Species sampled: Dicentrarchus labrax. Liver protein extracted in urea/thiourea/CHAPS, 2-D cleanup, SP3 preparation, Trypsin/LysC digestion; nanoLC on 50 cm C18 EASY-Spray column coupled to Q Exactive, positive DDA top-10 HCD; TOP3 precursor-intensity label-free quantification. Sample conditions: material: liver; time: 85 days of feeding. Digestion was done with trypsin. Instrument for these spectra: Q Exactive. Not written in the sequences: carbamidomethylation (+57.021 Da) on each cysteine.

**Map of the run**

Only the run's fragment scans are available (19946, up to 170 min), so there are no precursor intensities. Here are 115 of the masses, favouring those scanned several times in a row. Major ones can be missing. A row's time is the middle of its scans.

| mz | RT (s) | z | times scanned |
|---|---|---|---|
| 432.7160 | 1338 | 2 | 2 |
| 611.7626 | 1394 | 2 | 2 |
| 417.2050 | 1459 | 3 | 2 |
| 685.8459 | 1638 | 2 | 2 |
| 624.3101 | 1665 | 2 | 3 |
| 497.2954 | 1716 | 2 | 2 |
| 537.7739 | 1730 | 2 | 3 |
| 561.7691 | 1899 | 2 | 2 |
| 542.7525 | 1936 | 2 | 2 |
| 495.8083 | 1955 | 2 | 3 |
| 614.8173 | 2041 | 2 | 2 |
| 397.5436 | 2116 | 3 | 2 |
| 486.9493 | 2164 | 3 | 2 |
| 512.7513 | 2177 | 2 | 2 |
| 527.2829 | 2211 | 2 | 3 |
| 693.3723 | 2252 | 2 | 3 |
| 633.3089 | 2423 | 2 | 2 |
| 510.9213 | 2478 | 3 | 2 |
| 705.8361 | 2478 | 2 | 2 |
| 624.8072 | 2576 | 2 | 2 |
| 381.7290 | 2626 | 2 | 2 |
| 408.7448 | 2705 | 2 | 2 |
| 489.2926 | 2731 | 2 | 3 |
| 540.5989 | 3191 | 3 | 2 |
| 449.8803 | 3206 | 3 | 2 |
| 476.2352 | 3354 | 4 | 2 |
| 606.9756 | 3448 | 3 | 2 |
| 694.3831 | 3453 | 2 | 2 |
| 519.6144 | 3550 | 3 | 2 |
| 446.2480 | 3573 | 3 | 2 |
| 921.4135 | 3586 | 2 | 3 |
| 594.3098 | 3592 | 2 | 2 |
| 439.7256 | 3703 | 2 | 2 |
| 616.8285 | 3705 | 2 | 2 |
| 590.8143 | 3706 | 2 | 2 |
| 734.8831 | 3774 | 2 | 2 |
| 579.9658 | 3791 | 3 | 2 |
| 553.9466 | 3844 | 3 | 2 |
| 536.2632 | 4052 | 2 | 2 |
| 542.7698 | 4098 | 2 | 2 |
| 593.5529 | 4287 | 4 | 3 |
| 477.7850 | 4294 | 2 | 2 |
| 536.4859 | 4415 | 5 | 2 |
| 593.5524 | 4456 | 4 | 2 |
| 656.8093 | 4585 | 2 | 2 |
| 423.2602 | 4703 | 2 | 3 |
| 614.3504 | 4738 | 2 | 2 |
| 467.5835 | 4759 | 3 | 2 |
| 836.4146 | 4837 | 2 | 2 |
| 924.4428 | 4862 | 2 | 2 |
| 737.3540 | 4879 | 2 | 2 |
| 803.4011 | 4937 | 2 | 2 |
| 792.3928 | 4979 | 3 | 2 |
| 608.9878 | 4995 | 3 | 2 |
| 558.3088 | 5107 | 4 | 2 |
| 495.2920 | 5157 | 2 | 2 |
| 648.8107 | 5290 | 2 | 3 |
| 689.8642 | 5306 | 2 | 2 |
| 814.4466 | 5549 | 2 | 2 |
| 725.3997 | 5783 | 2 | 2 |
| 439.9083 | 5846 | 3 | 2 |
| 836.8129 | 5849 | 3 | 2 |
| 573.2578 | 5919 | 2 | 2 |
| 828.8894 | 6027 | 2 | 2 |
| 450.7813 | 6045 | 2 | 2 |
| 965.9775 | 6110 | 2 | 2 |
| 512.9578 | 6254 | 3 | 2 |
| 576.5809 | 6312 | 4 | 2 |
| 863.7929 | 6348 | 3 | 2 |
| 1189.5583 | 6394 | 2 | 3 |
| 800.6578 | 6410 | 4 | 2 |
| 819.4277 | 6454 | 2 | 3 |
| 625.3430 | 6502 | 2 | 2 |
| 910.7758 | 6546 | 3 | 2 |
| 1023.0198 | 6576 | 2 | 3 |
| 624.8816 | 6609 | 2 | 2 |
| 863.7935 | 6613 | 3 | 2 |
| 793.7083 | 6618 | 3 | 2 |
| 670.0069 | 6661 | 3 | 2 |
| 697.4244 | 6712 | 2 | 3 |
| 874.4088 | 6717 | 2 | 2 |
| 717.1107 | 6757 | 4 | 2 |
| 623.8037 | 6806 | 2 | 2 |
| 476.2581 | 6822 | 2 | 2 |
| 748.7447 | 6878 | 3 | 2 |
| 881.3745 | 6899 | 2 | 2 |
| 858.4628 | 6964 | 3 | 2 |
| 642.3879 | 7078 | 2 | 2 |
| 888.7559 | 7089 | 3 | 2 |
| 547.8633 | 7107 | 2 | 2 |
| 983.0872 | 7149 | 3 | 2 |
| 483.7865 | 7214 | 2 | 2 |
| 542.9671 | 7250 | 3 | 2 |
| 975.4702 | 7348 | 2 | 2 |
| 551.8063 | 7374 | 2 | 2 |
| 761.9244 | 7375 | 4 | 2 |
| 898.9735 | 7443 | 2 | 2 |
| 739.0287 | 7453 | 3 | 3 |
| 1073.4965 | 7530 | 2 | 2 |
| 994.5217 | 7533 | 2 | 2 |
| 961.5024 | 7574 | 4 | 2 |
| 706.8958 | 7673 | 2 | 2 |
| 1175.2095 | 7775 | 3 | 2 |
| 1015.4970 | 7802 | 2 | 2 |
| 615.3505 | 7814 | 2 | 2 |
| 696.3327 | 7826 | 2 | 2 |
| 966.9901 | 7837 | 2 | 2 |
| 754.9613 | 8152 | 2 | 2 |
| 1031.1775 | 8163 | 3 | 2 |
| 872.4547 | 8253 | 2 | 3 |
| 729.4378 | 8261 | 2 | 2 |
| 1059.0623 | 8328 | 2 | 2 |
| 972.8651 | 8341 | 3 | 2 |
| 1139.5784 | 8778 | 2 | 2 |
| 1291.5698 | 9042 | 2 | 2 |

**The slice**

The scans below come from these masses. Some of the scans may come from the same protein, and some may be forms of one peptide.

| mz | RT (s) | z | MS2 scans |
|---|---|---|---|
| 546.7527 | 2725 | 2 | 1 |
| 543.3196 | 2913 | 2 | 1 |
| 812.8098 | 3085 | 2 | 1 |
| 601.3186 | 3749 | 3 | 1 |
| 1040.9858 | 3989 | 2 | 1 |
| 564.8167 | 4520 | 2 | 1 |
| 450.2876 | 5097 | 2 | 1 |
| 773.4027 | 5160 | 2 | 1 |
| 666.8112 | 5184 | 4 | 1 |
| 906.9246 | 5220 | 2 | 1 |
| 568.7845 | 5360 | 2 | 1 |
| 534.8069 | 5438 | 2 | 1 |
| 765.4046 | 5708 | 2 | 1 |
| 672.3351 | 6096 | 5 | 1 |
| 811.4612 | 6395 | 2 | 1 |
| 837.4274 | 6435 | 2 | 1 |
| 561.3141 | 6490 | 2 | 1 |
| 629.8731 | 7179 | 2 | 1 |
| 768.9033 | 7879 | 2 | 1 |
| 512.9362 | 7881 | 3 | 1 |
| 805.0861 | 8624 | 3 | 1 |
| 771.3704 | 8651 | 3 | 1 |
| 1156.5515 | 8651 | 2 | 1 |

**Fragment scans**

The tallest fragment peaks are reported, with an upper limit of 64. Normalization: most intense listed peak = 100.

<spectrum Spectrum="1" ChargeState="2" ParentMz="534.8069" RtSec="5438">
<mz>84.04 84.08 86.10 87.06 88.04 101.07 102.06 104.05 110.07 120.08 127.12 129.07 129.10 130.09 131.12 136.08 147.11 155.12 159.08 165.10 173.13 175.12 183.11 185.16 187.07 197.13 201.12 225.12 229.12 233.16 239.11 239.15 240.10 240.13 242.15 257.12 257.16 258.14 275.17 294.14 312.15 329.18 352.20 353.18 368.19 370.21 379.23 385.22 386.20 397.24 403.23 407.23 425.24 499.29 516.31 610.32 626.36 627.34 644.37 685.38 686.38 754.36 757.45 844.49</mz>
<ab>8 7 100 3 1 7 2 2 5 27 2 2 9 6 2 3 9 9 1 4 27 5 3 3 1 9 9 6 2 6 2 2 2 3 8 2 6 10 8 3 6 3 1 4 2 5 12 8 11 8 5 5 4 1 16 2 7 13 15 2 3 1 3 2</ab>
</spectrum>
Marked peaks: 147.11 (y1 +K), 275.17 (y2 +Q), 403.23 (y3 +Q), 516.31 (y4 +L), 644.37 (y5 +Q), 757.45 (y6 +I), 379.23 (y6++), 844.49 (y7 +S), 225.12 (b2 +[Gln->pyro-Glu]-QL), 312.15 (b3 +S), 425.24 (b4 +I), 129.10 (y1-H2O), 130.09 (y1-NH3), 257.16 (y2-H2O), 258.14 (y2-NH3), 385.22 (y3-H2O), 386.20 (y3-NH3), 499.29 (y4-NH3), 627.34 (y5-NH3), 294.14 (b3-H2O), 407.23 (b4-H2O), 84.04 (a1), 197.13 (a2), 397.24 (a4), 173.13 (internal LS-CO), 183.11 (internal LS-H2O), 201.12 (internal LS), 242.15 (internal IQ), 257.12 (internal QQ), 329.18 (internal SIQ), 370.21 (internal QLQ), 84.08 (immonium K-NH3), 86.10 (immonium L/I), 101.07 (immonium Q)
Best candidate: [Gln->pyro-Glu]-QLSIQLQQK (0.99)
From: Fibrinogen gamma chain (A0A8C4IIX8)

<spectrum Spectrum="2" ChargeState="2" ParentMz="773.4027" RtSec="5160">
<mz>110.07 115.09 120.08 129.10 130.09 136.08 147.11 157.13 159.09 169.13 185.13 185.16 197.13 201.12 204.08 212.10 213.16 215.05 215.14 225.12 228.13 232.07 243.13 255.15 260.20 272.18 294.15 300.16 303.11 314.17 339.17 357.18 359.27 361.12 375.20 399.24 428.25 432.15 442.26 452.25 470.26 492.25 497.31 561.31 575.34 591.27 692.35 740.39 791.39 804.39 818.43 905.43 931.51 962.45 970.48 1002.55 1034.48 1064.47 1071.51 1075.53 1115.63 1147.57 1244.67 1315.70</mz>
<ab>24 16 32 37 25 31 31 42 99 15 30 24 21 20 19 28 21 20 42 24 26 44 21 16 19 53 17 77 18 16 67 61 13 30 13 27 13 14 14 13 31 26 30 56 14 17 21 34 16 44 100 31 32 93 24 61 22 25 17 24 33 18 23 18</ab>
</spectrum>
Marked peaks: 147.11 (y1 +K), 294.15 (y2 +M[Oxidation]), 492.25 (y4 +PT), 804.39 (y7 +PTN), 905.43 (y8 +T), 1034.48 (y9 +E), 1147.57 (y10 +I), 213.16 (b2 +LV), 399.24 (b3 +W), 129.10 (y1-H2O), 130.09 (y1-NH3), 428.25 (y4-CH4SO), 740.39 (y7-CH4SO), 970.48 (y9-CH4SO), 185.16 (a2), 159.09 (immonium W)
Best candidate: LVWIETPTNPTM[Oxidation]K (0.99)
From: Cystathionine gamma-lyase (cth, A0A8P4GIV2)

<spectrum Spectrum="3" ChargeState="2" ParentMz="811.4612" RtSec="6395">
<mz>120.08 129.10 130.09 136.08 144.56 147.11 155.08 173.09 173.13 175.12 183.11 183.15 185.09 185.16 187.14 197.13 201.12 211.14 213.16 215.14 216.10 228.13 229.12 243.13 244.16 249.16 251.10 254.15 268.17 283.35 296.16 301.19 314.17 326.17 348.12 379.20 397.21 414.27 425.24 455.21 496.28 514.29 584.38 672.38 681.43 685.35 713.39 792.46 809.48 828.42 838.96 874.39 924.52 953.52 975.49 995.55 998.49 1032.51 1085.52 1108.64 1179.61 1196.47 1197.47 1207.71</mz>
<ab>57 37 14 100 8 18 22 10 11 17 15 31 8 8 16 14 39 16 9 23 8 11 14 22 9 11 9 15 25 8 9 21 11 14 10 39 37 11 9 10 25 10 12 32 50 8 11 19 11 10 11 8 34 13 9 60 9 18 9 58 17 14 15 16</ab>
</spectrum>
Marked peaks: 147.11 (y1 +K), 244.16 (y2 +P), 301.19 (y3 +G), 414.27 (y4 +L), 584.38 (y6 +GL), 681.43 (y7 +P), 809.48 (y8 +Q), 924.52 (y9 +D), 995.55 (y10 +A), 1108.64 (y11 +L), 1207.71 (y12 +V), 243.13 (b2 +EL), 314.17 (b3 +A), 514.29 (b5 +TV), 129.10 (y1-H2O), 130.09 (y1-NH3), 792.46 (y8-NH3), 296.16 (b3-H2O), 397.21 (b4-H2O), 496.28 (b5-H2O), 215.14 (a2), 268.17 (internal PGL)
Best candidate: ELATVLADQPGLLGPK (0.99)
From: Nck-associated protein 1 (nckap1, A0A8P4GL97)

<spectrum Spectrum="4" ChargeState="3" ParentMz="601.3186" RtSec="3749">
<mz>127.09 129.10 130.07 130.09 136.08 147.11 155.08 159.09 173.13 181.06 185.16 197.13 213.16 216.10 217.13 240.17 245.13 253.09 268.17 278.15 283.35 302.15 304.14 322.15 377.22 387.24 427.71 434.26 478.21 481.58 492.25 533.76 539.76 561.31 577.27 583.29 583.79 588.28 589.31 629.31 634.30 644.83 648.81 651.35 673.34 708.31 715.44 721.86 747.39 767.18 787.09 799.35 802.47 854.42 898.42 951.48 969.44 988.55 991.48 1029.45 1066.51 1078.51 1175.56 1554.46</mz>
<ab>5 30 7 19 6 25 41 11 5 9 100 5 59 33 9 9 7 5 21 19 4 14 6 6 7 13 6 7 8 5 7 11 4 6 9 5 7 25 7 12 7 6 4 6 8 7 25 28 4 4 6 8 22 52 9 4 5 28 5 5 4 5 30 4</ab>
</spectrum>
Marked peaks: 147.11 (y1 +K), 278.15 (y2 +M), 377.22 (y3 +V), 492.25 (y4 +D), 629.31 (y5 +H), 854.42 (y7 +PQ), 427.71 (y7++), 991.48 (y8 +H), 1078.51 (y9 +S), 539.76 (y9++), 1175.56 (y10 +P), 588.28 (y10++), 644.83 (y11++ +L), 673.34 (y12++ +G), 721.86 (y13++ +P), 481.58 (y13+++), 213.16 (b2 +VI), 129.10 (y1-H2O), 130.09 (y1-NH3), 185.16 (a2), 127.09 (internal PG-CO), 155.08 (internal PG), 217.13 (internal FP-CO), 245.13 (internal FP), 253.09 (internal HD), 268.17 (internal PGL), 302.15 (internal FPG), 304.14 (internal PSH-H2O), 322.15 (internal PSH), 478.21 (internal PQHD), 577.27 (internal PQHDV), 589.31 (internal PGLPSH), 708.31 (internal PQHDVM)
Best candidate: VIFPGLPSHPQHDVMK (0.99)
From: Cystathionine gamma-lyase (cth, A0A8P4GIV2)

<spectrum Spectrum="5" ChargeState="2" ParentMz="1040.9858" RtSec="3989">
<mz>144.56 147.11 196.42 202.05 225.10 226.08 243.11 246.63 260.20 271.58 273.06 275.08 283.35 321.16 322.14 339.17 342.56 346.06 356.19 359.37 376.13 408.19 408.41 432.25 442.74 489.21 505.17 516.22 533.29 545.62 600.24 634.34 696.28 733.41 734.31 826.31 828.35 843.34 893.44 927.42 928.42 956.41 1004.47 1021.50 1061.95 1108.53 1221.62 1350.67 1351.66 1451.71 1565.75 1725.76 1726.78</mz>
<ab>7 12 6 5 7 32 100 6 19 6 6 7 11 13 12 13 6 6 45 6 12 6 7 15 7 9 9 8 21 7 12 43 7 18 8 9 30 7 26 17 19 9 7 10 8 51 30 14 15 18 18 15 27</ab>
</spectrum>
Marked peaks: 147.11 (y1 +K), 260.20 (y2 +I), 432.25 (y4 +GD), 533.29 (y5 +T), 634.34 (y6 +T), 733.41 (y7 +V), 893.44 (y8 +C), 1021.50 (y9 +Q), 1108.53 (y10 +S), 1221.62 (y11 +I), 1350.67 (y12 +E), 1451.71 (y13 +T), 1565.75 (y14 +N), 243.11 (b2 +NQ), 356.19 (b3 +L), 516.22 (b4 +C), 1004.47 (y9-NH3), 225.10 (b2-H2O), 226.08 (b2-NH3), 339.17 (b3-NH3), 843.34 (b7-NH3), 956.41 (b8-NH3), 275.08 (internal CN), 376.13 (internal CNT), 489.21 (internal LCNT), 505.17 (internal CNTE)
Best candidate: NQLCNTEISQCVTTGDIK (0.99)
From: Histamine N-methyltransferase (LOC127366032, A0A8C4HZB9)

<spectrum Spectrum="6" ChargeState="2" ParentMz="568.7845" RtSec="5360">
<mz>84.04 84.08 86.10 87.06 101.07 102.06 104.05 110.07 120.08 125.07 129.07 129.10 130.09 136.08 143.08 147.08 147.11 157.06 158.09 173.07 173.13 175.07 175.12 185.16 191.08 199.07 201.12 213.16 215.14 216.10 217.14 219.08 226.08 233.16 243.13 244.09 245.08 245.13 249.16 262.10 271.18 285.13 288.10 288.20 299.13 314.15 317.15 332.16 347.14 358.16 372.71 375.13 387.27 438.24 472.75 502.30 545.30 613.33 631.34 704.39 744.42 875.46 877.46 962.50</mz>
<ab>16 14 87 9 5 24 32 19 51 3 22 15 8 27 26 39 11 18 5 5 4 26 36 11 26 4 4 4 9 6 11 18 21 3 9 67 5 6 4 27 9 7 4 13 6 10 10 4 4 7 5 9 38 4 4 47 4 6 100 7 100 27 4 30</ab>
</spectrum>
Marked peaks: 175.12 (y1 +R), 288.20 (y2 +L), 387.27 (y3 +V), 502.30 (y4 +D), 631.34 (y5 +E), 744.42 (y6 +L), 372.71 (y6++), 875.46 (y7 +M), 438.24 (y7++), 962.50 (y8 +S), 175.07 (b2 +SS), 262.10 (b3 +S), 158.09 (y1-NH3), 271.18 (y2-NH3), 613.33 (y5-H2O), 472.75 (y8-H2O++), 157.06 (b2-H2O), 244.09 (b3-H2O), 375.13 (b4-H2O), 147.08 (a2), 185.16 (internal VL-CO), 191.08 (internal SM-CO), 213.16 (internal VL), 215.14 (internal LE-CO), 217.14 (internal ML-CO), 219.08 (internal SM), 243.13 (internal LE), 245.08 (internal ED), 245.13 (internal ML), 314.15 (internal SML-H2O), 332.16 (internal SML), 358.16 (internal LED), 84.04 (immonium E-H2O), 86.10 (immonium L/I), 102.06 (immonium E), 104.05 (immonium M)
Best candidate: SSSMLEDVLR (0.99)
From: Fibrinogen gamma chain (A0A8C4IIX8)

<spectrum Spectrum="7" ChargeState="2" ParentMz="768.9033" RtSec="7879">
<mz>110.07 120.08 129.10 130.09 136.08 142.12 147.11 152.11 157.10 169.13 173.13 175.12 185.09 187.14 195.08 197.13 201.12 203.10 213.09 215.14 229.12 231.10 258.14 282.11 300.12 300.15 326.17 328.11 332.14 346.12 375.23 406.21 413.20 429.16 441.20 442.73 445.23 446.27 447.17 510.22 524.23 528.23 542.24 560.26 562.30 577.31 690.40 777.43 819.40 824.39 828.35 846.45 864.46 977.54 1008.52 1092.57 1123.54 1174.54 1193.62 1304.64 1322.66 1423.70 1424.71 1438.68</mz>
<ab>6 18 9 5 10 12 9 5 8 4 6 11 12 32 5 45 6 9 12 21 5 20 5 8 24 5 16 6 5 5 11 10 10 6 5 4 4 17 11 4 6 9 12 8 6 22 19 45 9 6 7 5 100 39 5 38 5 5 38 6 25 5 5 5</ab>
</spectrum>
Marked peaks: 175.12 (y1 +R), 375.23 (y3 +SI), 446.27 (y4 +A), 577.31 (y5 +M), 690.40 (y6 +L), 777.43 (y7 +S), 864.46 (y8 +S), 977.54 (y9 +L), 1092.57 (y10 +D), 1193.62 (y11 +T), 1322.66 (y12 +E), 1423.70 (y13 +T), 215.14 (b2 +IT), 445.23 (b4 +ET), 560.26 (b5 +D), 846.45 (y8-H2O), 197.13 (b2-H2O), 326.17 (b3-H2O), 542.24 (b5-H2O), 187.14 (a2), 173.13 (internal LS-CO), 201.12 (internal LS), 203.10 (internal TE-CO), 213.09 (internal TE-H2O), 229.12 (internal DL), 231.10 (internal TE), 328.11 (internal ETD-H2O), 332.14 (internal TET), 346.12 (internal ETD), 447.17 (internal TETD), 1424.71 (y13 isotope)
Best candidate: ITETDLSSLMASIR (0.99)
From: Filamin C, gamma b (actin binding protein 280) (LOC127374452, A0A8C4HEM5)

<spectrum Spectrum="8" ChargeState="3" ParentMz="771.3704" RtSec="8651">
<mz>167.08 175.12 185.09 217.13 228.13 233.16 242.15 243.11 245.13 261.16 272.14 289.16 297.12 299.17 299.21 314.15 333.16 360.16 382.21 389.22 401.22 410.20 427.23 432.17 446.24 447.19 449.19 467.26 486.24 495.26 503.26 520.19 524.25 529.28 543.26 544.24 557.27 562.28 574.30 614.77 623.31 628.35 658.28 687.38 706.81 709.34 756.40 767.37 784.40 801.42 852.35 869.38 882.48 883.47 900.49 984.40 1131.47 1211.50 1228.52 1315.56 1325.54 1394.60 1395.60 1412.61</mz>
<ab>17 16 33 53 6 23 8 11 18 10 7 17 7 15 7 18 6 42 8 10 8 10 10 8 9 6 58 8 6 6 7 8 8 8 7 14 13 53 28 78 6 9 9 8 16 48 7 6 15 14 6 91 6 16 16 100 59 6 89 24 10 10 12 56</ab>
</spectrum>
Marked peaks: 175.12 (y1 +R), 289.16 (y2 +N), 449.19 (y3 +C), 562.28 (y4 +L), 709.34 (y5 +F), 869.38 (y6 +C), 984.40 (y7 +D), 1131.47 (y8 +F), 1228.52 (y9 +P), 614.77 (y9++), 1315.56 (y10 +S), 658.28 (y10++), 1412.61 (y11 +P), 706.81 (y11++), 261.16 (b2 +FL), 389.22 (b3 +Q), 503.26 (b4 +N), 574.30 (b5 +A), 687.38 (b6 +L), 801.42 (b8 +GG), 900.49 (b9 +V), 272.14 (y2-NH3), 432.17 (y3-NH3), 852.35 (y6-NH3), 1211.50 (y9-NH3), 1394.60 (y11-H2O), 486.24 (b4-NH3), 557.27 (b5-NH3), 784.40 (b8-NH3), 882.48 (b9-H2O), 883.47 (b9-NH3), 233.16 (a2), 167.08 (internal PS-H2O), 185.09 (internal PS), 217.13 (internal PF-CO), 228.13 (internal LGG), 242.15 (internal LQ), 243.11 (internal QN), 245.13 (internal PF), 299.17 (internal NAL), 314.15 (internal QNA), 360.16 (internal PFD), 427.23 (internal LQNA), 447.19 (internal SPFD), 520.19 (internal PFDC), 544.24 (internal PSPFD), 1395.60 (y11-H2O isotope)
Best candidate: FLQNALGGVPSPFDCFLCNR (0.99)
From: Cystathionine gamma-lyase (cth, A0A8P4GIV2)

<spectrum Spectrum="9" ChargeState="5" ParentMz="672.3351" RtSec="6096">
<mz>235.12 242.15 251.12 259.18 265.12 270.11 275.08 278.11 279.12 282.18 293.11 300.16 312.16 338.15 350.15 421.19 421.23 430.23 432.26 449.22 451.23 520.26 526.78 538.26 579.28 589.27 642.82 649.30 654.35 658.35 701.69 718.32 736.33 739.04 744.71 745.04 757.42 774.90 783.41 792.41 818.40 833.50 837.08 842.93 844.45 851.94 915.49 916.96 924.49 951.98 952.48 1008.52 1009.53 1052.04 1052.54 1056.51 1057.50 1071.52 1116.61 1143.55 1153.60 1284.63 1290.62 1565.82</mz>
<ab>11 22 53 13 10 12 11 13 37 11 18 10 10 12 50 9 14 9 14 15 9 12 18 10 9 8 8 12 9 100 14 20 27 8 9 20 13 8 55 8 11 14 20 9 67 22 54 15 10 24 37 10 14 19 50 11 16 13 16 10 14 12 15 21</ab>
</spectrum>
Marked peaks: 432.26 (y3 +KER), 658.35 (y5 +PE), 757.42 (y6 +V), 844.45 (y7 +S), 915.49 (y8 +A), 1052.54 (y9 +H), 526.78 (y9++), 1153.60 (y10 +T), 1284.63 (y11 +M), 642.82 (y11++), 1565.82 (y14 +PAI), 783.41 (y14++), 851.94 (y15++ +H), 951.98 (y17++ +AE), 1008.52 (y18++ +L), 1052.04 (y19++ +S), 701.69 (y19+++), 744.71 (y20+++ +E), 837.08 (y23+++ +GGY), 279.12 (b2 +MF), 350.15 (b3 +A), 449.22 (b4 +V), 520.26 (b5 +A), 649.30 (b6 +E), 736.33 (b7 +S), 774.90 (y14-NH3++), 842.93 (y15-H2O++), 718.32 (b7-H2O), 251.12 (a2), 421.23 (a4), 235.12 (internal HP), 242.15 (internal AVA), 265.12 (internal YE-CO), 278.11 (internal GGY), 282.18 (internal PAI), 293.11 (internal YE), 300.16 (internal VAE), 338.15 (internal AEH), 451.23 (internal LAEH), 745.04 (y20+++ isotope), 952.48 (y17++ isotope)
Best candidate: MFAVAESLGGYESLAEHPAIMTHASVPEKER (0.90)
From: Cystathionine gamma-lyase (cth, A0A8P4GIV2)

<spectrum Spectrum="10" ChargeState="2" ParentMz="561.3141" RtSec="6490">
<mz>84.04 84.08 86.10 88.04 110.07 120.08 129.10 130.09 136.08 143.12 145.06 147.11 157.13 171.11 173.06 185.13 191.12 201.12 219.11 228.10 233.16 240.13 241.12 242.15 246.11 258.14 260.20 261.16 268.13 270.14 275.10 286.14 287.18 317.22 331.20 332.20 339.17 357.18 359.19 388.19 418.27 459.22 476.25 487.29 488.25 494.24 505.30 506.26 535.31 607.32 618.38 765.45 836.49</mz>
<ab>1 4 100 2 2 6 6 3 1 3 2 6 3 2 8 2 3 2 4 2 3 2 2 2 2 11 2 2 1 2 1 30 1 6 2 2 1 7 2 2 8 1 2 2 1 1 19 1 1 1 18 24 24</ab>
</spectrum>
Marked peaks: 147.11 (y1 +K), 260.20 (y2 +L), 317.22 (y3 +G), 418.27 (y4 +T), 505.30 (y5 +S), 618.38 (y6 +L), 765.45 (y7 +F), 836.49 (y8 +A), 173.06 (b2 +DG), 286.14 (b3 +L), 357.18 (b4 +A), 129.10 (y1-H2O), 130.09 (y1-NH3), 487.29 (y5-H2O), 268.13 (b3-H2O), 339.17 (b4-H2O), 88.04 (a1), 145.06 (a2), 258.14 (a3), 143.12 (internal GL-CO), 157.13 (internal LA-CO), 171.11 (internal GL), 185.13 (internal LA), 191.12 (internal AF-CO), 201.12 (internal LS), 219.11 (internal AF), 228.10 (internal STG-H2O), 233.16 (internal FL-CO), 242.15 (internal GLA), 246.11 (internal STG), 261.16 (internal FL), 332.20 (internal LAF), 359.19 (internal LSTG), 84.08 (immonium K-NH3), 86.10 (immonium L/I), 120.08 (immonium F)
Best candidate: DGLAFLSTGLK (0.99)
From: Paraoxonase (A0A8C4GPX9)

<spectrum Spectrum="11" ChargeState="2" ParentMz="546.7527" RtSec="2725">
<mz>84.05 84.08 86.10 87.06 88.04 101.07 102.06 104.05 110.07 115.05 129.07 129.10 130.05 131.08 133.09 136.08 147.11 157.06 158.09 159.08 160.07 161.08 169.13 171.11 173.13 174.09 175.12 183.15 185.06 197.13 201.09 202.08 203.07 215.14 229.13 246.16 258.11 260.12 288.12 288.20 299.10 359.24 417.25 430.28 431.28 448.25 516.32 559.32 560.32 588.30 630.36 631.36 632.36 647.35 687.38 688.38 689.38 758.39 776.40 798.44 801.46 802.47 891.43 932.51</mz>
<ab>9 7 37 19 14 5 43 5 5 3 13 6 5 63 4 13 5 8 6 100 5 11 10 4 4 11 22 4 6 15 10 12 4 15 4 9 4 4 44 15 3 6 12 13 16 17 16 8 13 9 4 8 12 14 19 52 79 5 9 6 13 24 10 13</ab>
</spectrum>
Marked peaks: 175.12 (y1 +R), 288.20 (y2 +L), 417.25 (y3 +E), 516.32 (y4 +V), 647.35 (y5 +M), 776.40 (y6 +E), 891.43 (y7 +D), 202.08 (b2 +NS), 158.09 (y1-NH3), 758.39 (y6-H2O), 185.06 (b2-NH3), 299.10 (b3-H2O), 87.06 (a1), 174.09 (a2), 84.05 (immonium E-H2O), 86.10 (immonium L/I), 88.04 (immonium D), 102.06 (immonium E), 104.05 (immonium M)
Best candidate: NSDEMVELR (0.99)
From: Heterogeneous nuclear ribonucleoprotein K (hnrnpk, A0A8P4K7X4)

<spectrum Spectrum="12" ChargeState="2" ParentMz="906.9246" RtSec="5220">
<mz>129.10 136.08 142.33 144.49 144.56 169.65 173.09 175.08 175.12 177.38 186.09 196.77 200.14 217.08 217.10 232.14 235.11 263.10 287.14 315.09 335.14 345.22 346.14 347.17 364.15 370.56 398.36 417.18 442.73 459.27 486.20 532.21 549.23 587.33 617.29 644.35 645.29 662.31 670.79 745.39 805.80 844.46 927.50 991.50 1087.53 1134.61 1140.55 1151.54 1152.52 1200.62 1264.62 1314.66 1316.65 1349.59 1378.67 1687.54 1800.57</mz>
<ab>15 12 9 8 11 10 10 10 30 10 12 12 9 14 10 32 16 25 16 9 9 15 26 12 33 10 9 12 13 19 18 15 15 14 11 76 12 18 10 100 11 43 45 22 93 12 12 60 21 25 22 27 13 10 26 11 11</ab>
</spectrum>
Marked peaks: 175.12 (y1 +R), 232.14 (y2 +G), 345.22 (y3 +L), 459.27 (y4 +N), 587.33 (y6 +GA), 644.35 (y7 +G), 745.39 (y8 +T), 844.46 (y9 +V), 991.50 (y10 +M[Oxidation]), 1151.54 (y11 +C), 1264.62 (y12 +L), 263.10 (b2 +FD), 364.15 (b3 +T), 549.23 (b5 +AN), 662.31 (b6 +L), 927.50 (y10-CH4SO), 1087.53 (y11-CH4SO), 1314.66 (y13-CH4SO), 346.14 (b3-H2O), 417.18 (b4-H2O), 532.21 (b5-NH3), 645.29 (b6-NH3), 235.11 (a2), 173.09 (internal TA), 186.09 (internal AN), 217.08 (internal DT), 287.14 (internal TAN)
Best candidate: FDTANLCM[Oxidation]VTGGANLGR (0.99)
From: Ribosomal protein S4 X-linked (rps4x, A0A8P4GPS9)

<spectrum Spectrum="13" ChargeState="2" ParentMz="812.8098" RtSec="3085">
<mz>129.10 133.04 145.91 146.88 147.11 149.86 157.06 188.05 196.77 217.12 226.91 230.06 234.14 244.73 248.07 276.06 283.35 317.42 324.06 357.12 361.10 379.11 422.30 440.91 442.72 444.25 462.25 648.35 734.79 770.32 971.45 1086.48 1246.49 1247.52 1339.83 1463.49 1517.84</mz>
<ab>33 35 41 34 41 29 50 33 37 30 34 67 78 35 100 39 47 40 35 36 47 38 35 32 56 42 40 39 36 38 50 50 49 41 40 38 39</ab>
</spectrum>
Marked peaks: 147.11 (y1 +K), 234.14 (y2 +S), 462.25 (y4 +EV), 648.35 (y6 +SV), 971.45 (y8 +YC), 1086.48 (y9 +D), 248.07 (b2 +CS), 379.11 (b3 +M), 129.10 (y1-H2O), 217.12 (y2-NH3), 444.25 (y4-H2O), 230.06 (b2-H2O), 361.10 (b3-H2O), 133.04 (a1), 276.06 (internal CD)
Best candidate: CSMCDYCSVEVSK (0.99)
From: Transcriptional repressor CTCF (A0A8C4F3L4)

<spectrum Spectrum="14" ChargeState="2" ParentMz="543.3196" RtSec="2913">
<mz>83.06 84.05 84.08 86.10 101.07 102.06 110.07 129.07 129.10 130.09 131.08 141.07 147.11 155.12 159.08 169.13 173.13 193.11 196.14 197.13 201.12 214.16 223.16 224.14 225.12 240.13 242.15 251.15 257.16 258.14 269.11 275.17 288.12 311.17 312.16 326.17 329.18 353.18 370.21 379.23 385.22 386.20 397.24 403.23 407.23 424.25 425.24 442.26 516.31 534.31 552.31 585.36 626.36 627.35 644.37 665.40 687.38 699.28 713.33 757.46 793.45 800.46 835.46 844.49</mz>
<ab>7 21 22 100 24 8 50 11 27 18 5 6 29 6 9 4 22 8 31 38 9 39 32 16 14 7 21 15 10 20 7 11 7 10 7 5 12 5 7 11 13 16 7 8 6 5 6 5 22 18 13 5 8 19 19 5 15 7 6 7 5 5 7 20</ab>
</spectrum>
Relative to scan 1, the neutral mass is about 17.03 Da heavier. The peaks in common include that scan's y1, y2, y3, y4, y5, y6, y6++ and y7. Moved by the same mass: scan 1's b2 to 242.15, b3 to 329.18, b4 to 442.26.
Marked peaks: 147.11 (y1 +K), 275.17 (y2 +Q), 403.23 (y3 +Q), 516.31 (y4 +L), 644.37 (y5 +Q), 757.46 (y6 +I), 379.23 (y6++), 844.49 (y7 +S), 242.15 (b2 +QL), 329.18 (b3 +S), 442.26 (b4 +I), 129.10 (y1-H2O), 130.09 (y1-NH3), 257.16 (y2-H2O), 258.14 (y2-NH3), 385.22 (y3-H2O), 386.20 (y3-NH3), 627.35 (y5-NH3), 224.14 (b2-H2O), 225.12 (b2-NH3), 311.17 (b3-H2O), 312.16 (b3-NH3), 424.25 (b4-H2O), 425.24 (b4-NH3), 552.31 (b5-H2O), 665.40 (b6-H2O), 793.45 (b7-H2O), 101.07 (a1), 214.16 (a2), 534.31 (parent-H2O++), 173.13 (internal LS-CO), 201.12 (internal LS), 370.21 (internal QLQ), 84.05 (immonium Q-NH3), 84.08 (immonium K-NH3), 86.10 (immonium L/I)
Best candidate: QLSIQLQQK (0.99)
From: Fibrinogen gamma chain (A0A8C4IIX8)

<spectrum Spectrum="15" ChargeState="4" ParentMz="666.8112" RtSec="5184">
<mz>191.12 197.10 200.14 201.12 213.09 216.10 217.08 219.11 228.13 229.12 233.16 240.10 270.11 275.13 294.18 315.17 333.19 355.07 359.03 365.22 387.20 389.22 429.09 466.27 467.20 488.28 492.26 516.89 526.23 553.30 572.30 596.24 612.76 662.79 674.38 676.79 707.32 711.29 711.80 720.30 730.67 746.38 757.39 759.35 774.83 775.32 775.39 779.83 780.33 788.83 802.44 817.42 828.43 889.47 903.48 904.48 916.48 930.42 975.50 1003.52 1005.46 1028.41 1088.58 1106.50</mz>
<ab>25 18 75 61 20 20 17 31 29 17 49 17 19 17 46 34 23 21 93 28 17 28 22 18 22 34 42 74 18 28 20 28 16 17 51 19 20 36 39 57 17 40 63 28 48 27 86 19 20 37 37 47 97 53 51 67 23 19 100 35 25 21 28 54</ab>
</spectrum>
Marked peaks: 294.18 (y2 +FK), 365.22 (y3 +A), 466.27 (y4 +T), 553.30 (y5 +S), 757.39 (y7 +GF), 828.43 (y8 +A), 975.50 (y9 +F), 1088.58 (y10 +L), 612.76 (b9++), 676.79 (b10++ +Q), 720.30 (b11++ +S), 788.83 (b12++ +H), 526.23 (b12+++), 711.29 (b11-H2O++), 779.83 (b12-H2O++), 389.22 (internal LFAG), 711.80 (b11-H2O++ isotope), 780.33 (b12-H2O++ isotope)
Best candidate: [Acetyl]-MEQNHRQEEQSHLFAGFSTAFK (0.99)
From: Cystathionine gamma-lyase (cth, A0A8P4GIV2)

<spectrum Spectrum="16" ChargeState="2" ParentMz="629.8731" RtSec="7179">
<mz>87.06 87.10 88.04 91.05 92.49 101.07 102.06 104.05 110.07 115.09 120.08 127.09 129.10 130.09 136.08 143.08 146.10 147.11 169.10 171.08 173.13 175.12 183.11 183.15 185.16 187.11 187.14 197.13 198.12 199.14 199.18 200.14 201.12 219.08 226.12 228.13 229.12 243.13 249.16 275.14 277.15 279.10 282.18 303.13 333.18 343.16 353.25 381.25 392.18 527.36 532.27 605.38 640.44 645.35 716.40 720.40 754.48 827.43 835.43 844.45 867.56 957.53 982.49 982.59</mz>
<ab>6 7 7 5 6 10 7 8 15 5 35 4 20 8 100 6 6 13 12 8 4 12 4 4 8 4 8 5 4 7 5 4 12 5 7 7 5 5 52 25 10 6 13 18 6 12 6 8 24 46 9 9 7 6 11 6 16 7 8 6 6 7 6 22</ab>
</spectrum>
Marked peaks: 147.11 (y1 +K), 527.36 (y5), 640.44 (y6 +L), 754.48 (y7 +N), 867.56 (y8 +L), 982.59 (y9 +D), 277.15 (b2 +LY), 392.18 (b3 +D), 129.10 (y1-H2O), 130.09 (y1-NH3), 249.16 (a2), 169.10 (internal PA), 200.14 (internal LN-CO), 201.12 (internal DL-CO), 228.13 (internal LN), 229.12 (internal DL), 279.10 (internal YD), 282.18 (internal LPA), 343.16 (internal DLN), 381.25 (internal PALV), 87.06 (immonium N), 88.04 (immonium D), 136.08 (immonium Y)
Best candidate: LYDLNLPALVK (0.99)
From: Cytoplasmic protein (NCK1, E6ZIW9)

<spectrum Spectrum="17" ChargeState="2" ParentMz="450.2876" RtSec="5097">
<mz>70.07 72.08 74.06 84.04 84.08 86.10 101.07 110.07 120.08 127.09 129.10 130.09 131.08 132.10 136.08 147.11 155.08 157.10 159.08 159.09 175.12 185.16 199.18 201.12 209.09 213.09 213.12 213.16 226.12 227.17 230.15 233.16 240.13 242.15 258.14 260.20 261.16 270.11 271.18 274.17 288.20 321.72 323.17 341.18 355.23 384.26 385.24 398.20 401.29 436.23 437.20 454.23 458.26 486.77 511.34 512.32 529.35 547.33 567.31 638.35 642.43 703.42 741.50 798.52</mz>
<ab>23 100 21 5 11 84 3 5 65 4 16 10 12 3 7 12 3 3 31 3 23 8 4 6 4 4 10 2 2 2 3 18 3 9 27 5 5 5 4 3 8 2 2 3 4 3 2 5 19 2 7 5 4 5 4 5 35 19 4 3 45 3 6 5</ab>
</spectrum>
Marked peaks: 175.12 (y1 +R), 288.20 (y2 +L), 401.29 (y3 +L), 529.35 (y4 +Q), 642.43 (y5 +L), 321.72 (y5++), 741.50 (y6 +V), 798.52 (y7 +G), 159.08 (b2 +TG), 258.14 (b3 +V), 271.18 (y2-NH3), 384.26 (y3-NH3), 511.34 (y4-H2O), 512.32 (y4-NH3), 240.13 (b3-H2O), 74.06 (a1), 131.08 (a2), 230.15 (a3), 129.10 (internal GV-CO), 157.10 (internal GV), 185.16 (internal VL-CO), 199.18 (internal LL-CO), 213.16 (internal VL), 227.17 (internal LL), 242.15 (internal LQ), 355.23 (internal LQL), 72.08 (immonium V), 84.04 (immonium Q-NH3), 86.10 (immonium L/I), 101.07 (immonium Q)
Best candidate: TGVLQLLR (0.99)
From: Histamine N-methyltransferase (LOC127366032, A0A8C4HZB9)

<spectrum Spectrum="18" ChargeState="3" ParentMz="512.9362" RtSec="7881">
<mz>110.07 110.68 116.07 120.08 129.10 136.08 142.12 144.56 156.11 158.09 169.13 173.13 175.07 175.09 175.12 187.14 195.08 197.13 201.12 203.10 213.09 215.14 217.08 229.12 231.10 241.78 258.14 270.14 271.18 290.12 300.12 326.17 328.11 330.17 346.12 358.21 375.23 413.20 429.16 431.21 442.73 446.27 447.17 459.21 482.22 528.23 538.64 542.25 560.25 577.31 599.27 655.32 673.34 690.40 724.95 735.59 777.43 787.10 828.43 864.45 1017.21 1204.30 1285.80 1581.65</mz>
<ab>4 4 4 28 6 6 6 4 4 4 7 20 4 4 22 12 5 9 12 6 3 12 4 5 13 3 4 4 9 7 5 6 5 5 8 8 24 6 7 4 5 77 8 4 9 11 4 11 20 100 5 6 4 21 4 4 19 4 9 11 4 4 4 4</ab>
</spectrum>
Same neutral mass as scan 7, in a different charge state and at about the same time. Recurring here: scan 7's b5, y1, y3, y4, y5, y6, y7 and y8.
Marked peaks: 175.12 (y1 +R), 375.23 (y3 +SI), 446.27 (y4 +A), 577.31 (y5 +M), 690.40 (y6 +L), 777.43 (y7 +S), 864.45 (y8 +S), 215.14 (b2 +IT), 560.25 (b5 +ETD), 673.34 (b6 +L), 158.09 (y1-NH3), 271.18 (y2-NH3), 358.21 (y3-NH3), 197.13 (b2-H2O), 326.17 (b3-H2O), 542.25 (b5-H2O), 655.32 (b6-H2O), 187.14 (a2), 173.13 (internal LS-CO), 175.07 (internal SS), 201.12 (internal LS), 203.10 (internal TE-CO), 213.09 (internal TE-H2O), 217.08 (internal TD), 229.12 (internal DL), 231.10 (internal TE), 290.12 (internal MAS), 328.11 (internal ETD-H2O), 330.17 (internal TDL), 346.12 (internal ETD), 447.17 (internal TETD), 459.21 (internal ETDL)
Best candidate: ITETDLSSLMASIR (0.99)
From: Filamin C, gamma b (actin binding protein 280) (LOC127374452, A0A8C4HEM5)

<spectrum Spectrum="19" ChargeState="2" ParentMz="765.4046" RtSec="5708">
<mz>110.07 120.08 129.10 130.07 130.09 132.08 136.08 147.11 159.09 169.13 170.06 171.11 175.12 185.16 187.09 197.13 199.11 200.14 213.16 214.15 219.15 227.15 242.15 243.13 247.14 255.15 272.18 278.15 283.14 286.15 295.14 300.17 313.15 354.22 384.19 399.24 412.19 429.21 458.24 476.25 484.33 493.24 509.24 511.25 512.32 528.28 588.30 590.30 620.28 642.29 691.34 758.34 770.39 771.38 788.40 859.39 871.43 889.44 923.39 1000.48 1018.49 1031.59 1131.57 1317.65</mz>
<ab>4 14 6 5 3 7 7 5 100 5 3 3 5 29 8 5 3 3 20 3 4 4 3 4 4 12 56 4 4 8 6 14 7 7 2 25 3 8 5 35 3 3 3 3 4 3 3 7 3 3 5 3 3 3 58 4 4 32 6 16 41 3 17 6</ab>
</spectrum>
Compared with scan 2, the neutral mass is about 16.00 Da lighter. Shared peaks include that scan's b2, b3 and y1. Moved by the same mass: that scan's y2 to 278.15, y4 to 476.25, y7 to 788.40, y8 to 889.44, y9 to 1018.49.
Marked peaks: 147.11 (y1 +K), 278.15 (y2 +M), 476.25 (y4 +PT), 590.30 (y5 +N), 691.34 (y6 +T), 788.40 (y7 +P), 889.44 (y8 +T), 1018.49 (y9 +E), 1131.57 (y10 +I), 1317.65 (y11 +W), 213.16 (b2 +LV), 399.24 (b3 +W), 512.32 (b4 +I), 129.10 (y1-H2O), 130.09 (y1-NH3), 458.24 (y4-H2O), 770.39 (y7-H2O), 771.38 (y7-NH3), 871.43 (y8-H2O), 1000.48 (y9-H2O), 185.16 (a2), 484.33 (a4), 171.11 (internal TP-CO), 199.11 (internal TP), 243.13 (internal IE), 272.18 (internal WI-CO), 286.15 (internal VW), 295.14 (internal PTN-H2O), 300.17 (internal WI), 313.15 (internal PTN), 429.21 (internal WIE), 511.25 (internal PTNPT), 528.28 (internal VWIE), 642.29 (internal PTNPTM), 159.09 (immonium W)
Best candidate: LVWIETPTNPTMK (0.99)
From: Cystathionine gamma-lyase (cth, A0A8P4GIV2)

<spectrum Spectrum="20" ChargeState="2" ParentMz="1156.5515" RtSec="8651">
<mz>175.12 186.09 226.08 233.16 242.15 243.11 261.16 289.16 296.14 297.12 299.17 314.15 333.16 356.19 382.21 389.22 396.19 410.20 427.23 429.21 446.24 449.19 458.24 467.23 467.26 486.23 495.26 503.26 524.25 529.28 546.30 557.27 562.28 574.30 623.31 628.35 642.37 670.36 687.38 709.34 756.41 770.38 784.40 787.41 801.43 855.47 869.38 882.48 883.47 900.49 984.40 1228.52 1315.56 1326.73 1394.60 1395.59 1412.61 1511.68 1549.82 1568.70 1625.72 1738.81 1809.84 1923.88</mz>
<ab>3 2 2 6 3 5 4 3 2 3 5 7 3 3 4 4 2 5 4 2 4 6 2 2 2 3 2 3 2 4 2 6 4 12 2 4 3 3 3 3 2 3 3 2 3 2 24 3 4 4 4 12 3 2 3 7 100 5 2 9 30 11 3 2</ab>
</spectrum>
Same neutral mass as scan 8, in a different charge state and at about the same time. Recurring here: scan 8's y3, y4, y5, y6, y7, y9, y10 and y11.
Marked peaks: 175.12 (y1 +R), 289.16 (y2 +N), 449.19 (y3 +C), 562.28 (y4 +L), 709.34 (y5 +F), 869.38 (y6 +C), 984.40 (y7 +D), 1228.52 (y9 +PF), 1315.56 (y10 +S), 1412.61 (y11 +P), 1511.68 (y12 +V), 1568.70 (y13 +G), 1625.72 (y14 +G), 1738.81 (y15 +L), 1809.84 (y16 +A), 1923.88 (y17 +N), 261.16 (b2 +FL), 389.22 (b3 +Q), 503.26 (b4 +N), 574.30 (b5 +A), 687.38 (b6 +L), 801.43 (b8 +GG), 900.49 (b9 +V), 1394.60 (y11-H2O), 1395.59 (y11-NH3), 486.23 (b4-NH3), 557.27 (b5-NH3), 670.36 (b6-NH3), 784.40 (b8-NH3), 882.48 (b9-H2O), 883.47 (b9-NH3), 233.16 (a2), 546.30 (a5), 186.09 (internal NA), 242.15 (internal LQ), 243.11 (internal QN), 299.17 (internal NAL), 314.15 (internal QNA), 356.19 (internal LQN), 427.23 (internal LQNA), 429.21 (internal PSPF)
Best candidate: FLQNALGGVPSPFDCFLCNR (0.99)
From: Cystathionine gamma-lyase (cth, A0A8P4GIV2)

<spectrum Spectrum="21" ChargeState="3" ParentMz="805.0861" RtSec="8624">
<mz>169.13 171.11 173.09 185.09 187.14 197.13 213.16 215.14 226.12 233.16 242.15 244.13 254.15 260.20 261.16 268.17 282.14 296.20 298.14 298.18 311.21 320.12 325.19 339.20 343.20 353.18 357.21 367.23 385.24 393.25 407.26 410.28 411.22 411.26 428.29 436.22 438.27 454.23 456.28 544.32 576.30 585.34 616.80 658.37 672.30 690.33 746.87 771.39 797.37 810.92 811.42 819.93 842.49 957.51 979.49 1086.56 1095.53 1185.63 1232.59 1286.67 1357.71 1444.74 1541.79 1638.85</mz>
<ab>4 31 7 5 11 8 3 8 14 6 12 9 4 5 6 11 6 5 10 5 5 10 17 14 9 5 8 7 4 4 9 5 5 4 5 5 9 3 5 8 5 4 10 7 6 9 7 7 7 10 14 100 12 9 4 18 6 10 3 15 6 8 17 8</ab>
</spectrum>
Marked peaks: 260.20 (y2 +LK), 407.26 (y3 +F), 544.32 (y4 +H), 658.37 (y5 +N), 842.49 (y7 +AL), 957.51 (y8 +D), 1086.56 (y9 +E), 1185.63 (y10 +V), 1286.67 (y11 +T), 1357.71 (y12 +A), 1444.74 (y13 +S), 1541.79 (y14 +P), 771.39 (y14++), 1638.85 (y15 +P), 819.93 (y15++), 979.49 (y18++ +FGD), 171.11 (b2 +VA), 242.15 (b3 +A), 343.20 (b4 +T), 456.28 (b5 +L), 810.92 (y15-H2O++), 811.42 (y15-NH3++), 325.19 (b4-H2O), 438.27 (b5-H2O), 585.34 (b6-H2O), 428.29 (a5), 173.09 (internal AT), 185.09 (internal PS), 187.14 (internal TL-CO), 197.13 (internal TL-H2O), 215.14 (internal TL), 226.12 (internal AAT-H2O), 233.16 (internal LF-CO), 244.13 (internal AAT), 261.16 (internal LF), 282.14 (internal PPS), 320.12 (internal FGD), 353.18 (internal PPSA), 357.21 (internal AATL), 454.23 (internal PPSAT)
Best candidate: VAATLFGDPPSATVEDALNHFLK (0.99)
From: Regulator of microtubule dynamics protein 2 (LOC127379365, A0A8C4FA86)

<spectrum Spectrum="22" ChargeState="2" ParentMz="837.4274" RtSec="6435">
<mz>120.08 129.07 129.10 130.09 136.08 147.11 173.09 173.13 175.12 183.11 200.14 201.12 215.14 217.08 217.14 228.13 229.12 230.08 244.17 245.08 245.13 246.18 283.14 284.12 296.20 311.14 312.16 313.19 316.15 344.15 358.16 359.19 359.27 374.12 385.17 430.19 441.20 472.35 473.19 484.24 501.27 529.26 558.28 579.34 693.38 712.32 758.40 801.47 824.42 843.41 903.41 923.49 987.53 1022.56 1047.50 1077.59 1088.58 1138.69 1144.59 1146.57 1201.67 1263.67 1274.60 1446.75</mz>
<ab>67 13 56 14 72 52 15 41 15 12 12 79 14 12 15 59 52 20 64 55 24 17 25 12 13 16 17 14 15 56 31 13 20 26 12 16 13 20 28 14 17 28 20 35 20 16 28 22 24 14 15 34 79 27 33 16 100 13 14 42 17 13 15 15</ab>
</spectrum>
Marked peaks: 147.11 (y1 +K), 246.18 (y2 +V), 359.27 (y3 +I), 472.35 (y4 +I), 801.47 (y7 +VDD), 987.53 (y9 +GE), 1088.58 (y10 +T), 1201.67 (y11 +L), 229.12 (b2 +VE), 344.15 (b3 +D), 473.19 (b4 +E), 129.10 (y1-H2O), 130.09 (y1-NH3), 201.12 (a2), 316.15 (a3), 358.16 (internal DEL), 374.12 (internal EDE)
Best candidate: VEDELTGEVDDIIVK (0.99)
From: Transcriptional repressor CTCF (A0A8C4F3L4)

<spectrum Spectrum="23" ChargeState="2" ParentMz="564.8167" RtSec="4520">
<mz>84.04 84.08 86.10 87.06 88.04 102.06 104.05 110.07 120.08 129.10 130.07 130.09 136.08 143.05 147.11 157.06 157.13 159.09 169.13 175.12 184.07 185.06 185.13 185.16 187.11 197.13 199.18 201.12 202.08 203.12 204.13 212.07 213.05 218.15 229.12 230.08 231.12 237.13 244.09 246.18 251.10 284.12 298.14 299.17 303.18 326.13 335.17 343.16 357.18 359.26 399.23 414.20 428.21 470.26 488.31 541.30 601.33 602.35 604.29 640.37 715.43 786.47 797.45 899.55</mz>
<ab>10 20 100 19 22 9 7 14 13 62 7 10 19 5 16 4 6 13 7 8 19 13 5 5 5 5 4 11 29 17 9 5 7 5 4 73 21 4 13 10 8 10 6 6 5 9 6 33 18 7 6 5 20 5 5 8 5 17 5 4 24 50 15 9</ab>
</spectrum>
Marked peaks: 147.11 (y1 +K), 246.18 (y2 +V), 359.26 (y3 +L), 488.31 (y4 +E), 602.35 (y5 +N), 715.43 (y6 +I), 786.47 (y7 +A), 899.55 (y8 +I), 230.08 (b2 +ND), 343.16 (b3 +I), 414.20 (b4 +A), 129.10 (y1-H2O), 130.09 (y1-NH3), 212.07 (b2-H2O), 213.05 (b2-NH3), 326.13 (b3-NH3), 87.06 (a1), 202.08 (a2), 157.13 (internal IA-CO), 185.13 (internal IA), 201.12 (internal DI-CO), 229.12 (internal DI), 244.09 (internal NE), 299.17 (internal AIN), 357.18 (internal INE), 428.21 (internal AINE), 470.26 (internal INEL), 84.04 (immonium E-H2O), 84.08 (immonium K-NH3), 86.10 (immonium L/I), 88.04 (immonium D), 102.06 (immonium E)
Best candidate: NDIAINELVK (0.99)
From: 26S proteasome non-ATPase regulatory subunit 7 (psmd7, A0A8C4HBJ4)

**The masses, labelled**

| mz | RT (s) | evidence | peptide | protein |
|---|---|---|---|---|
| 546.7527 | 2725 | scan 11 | NSDEMVELR | hnrnpk |
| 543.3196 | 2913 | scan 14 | QLSIQLQQK | Fibrinogen gamma chain (A0A8C4IIX8) |
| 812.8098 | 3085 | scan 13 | CSMCDYCSVEVSK | Transcriptional repressor CTCF (A0A8C4F3L4) |
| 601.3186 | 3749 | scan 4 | VIFPGLPSHPQHDVMK | cth |
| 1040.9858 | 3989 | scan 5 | NQLCNTEISQCVTTGDIK | Histamine N-methyltransferase (A0A8C4HZB9) |
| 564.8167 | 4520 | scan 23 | NDIAINELVK | psmd7 |
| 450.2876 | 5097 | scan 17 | TGVLQLLR | Histamine N-methyltransferase (A0A8C4HZB9) |
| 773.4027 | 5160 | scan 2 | LVWIETPTNPTM[Oxidation]K | cth |
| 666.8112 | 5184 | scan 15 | [Acetyl]-MEQNHRQEEQSHLFAGFSTAFK | cth |
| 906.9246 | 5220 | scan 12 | FDTANLCM[Oxidation]VTGGANLGR | rps4x |
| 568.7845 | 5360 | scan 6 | SSSMLEDVLR | Fibrinogen gamma chain (A0A8C4IIX8) |
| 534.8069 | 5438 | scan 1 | [Gln->pyro-Glu]-QLSIQLQQK | Fibrinogen gamma chain (A0A8C4IIX8) |
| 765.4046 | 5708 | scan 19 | LVWIETPTNPTMK | cth |
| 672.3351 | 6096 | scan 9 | MFAVAESLGGYESLAEHPAIMTHASVPEKER | cth |
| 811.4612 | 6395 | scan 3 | ELATVLADQPGLLGPK | nckap1 |
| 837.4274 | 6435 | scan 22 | VEDELTGEVDDIIVK | Transcriptional repressor CTCF (A0A8C4F3L4) |
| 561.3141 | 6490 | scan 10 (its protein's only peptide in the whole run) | DGLAFLSTGLK | Paraoxonase (A0A8C4GPX9) (rests on one peptide) |
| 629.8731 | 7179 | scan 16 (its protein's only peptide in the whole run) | LYDLNLPALVK | NCK1 (rests on one peptide) |
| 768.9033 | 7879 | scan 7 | ITETDLSSLMASIR | Filamin C, gamma b (actin binding protein 280) (A0A8C4HEM5) |
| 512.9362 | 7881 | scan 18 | ITETDLSSLMASIR | Filamin C, gamma b (actin binding protein 280) (A0A8C4HEM5) |
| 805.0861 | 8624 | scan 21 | VAATLFGDPPSATVEDALNHFLK | Regulator of microtubule dynamics protein 2 (A0A8C4FA86) |
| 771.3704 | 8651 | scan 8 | FLQNALGGVPSPFDCFLCNR | cth |
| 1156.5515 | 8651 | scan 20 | FLQNALGGVPSPFDCFLCNR | cth |

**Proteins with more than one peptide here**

- Scans 1, 6 and 14: 2 peptides of Fibrinogen gamma chain (A0A8C4IIX8). These scans cover residues 106-115 and 146-154 of its 431 residues.
- Scans 2, 4, 8, 9, 15, 19 and 20: 5 peptides of Cystathionine gamma-lyase (cth, A0A8P4GIV2). These scans cover residues 1-22, 159-171, 245-264, 296-311 and 341-371 of its 409 residues.
- Scans 5 and 17: 2 peptides of Histamine N-methyltransferase (LOC127366032, A0A8C4HZB9). These scans cover residues 188-205 and 260-267 of its 294 residues.
- Scans 13 and 22: 2 peptides of Transcriptional repressor CTCF (A0A8C4F3L4). These scans cover residues 342-354 and 657-671 of its 733 residues.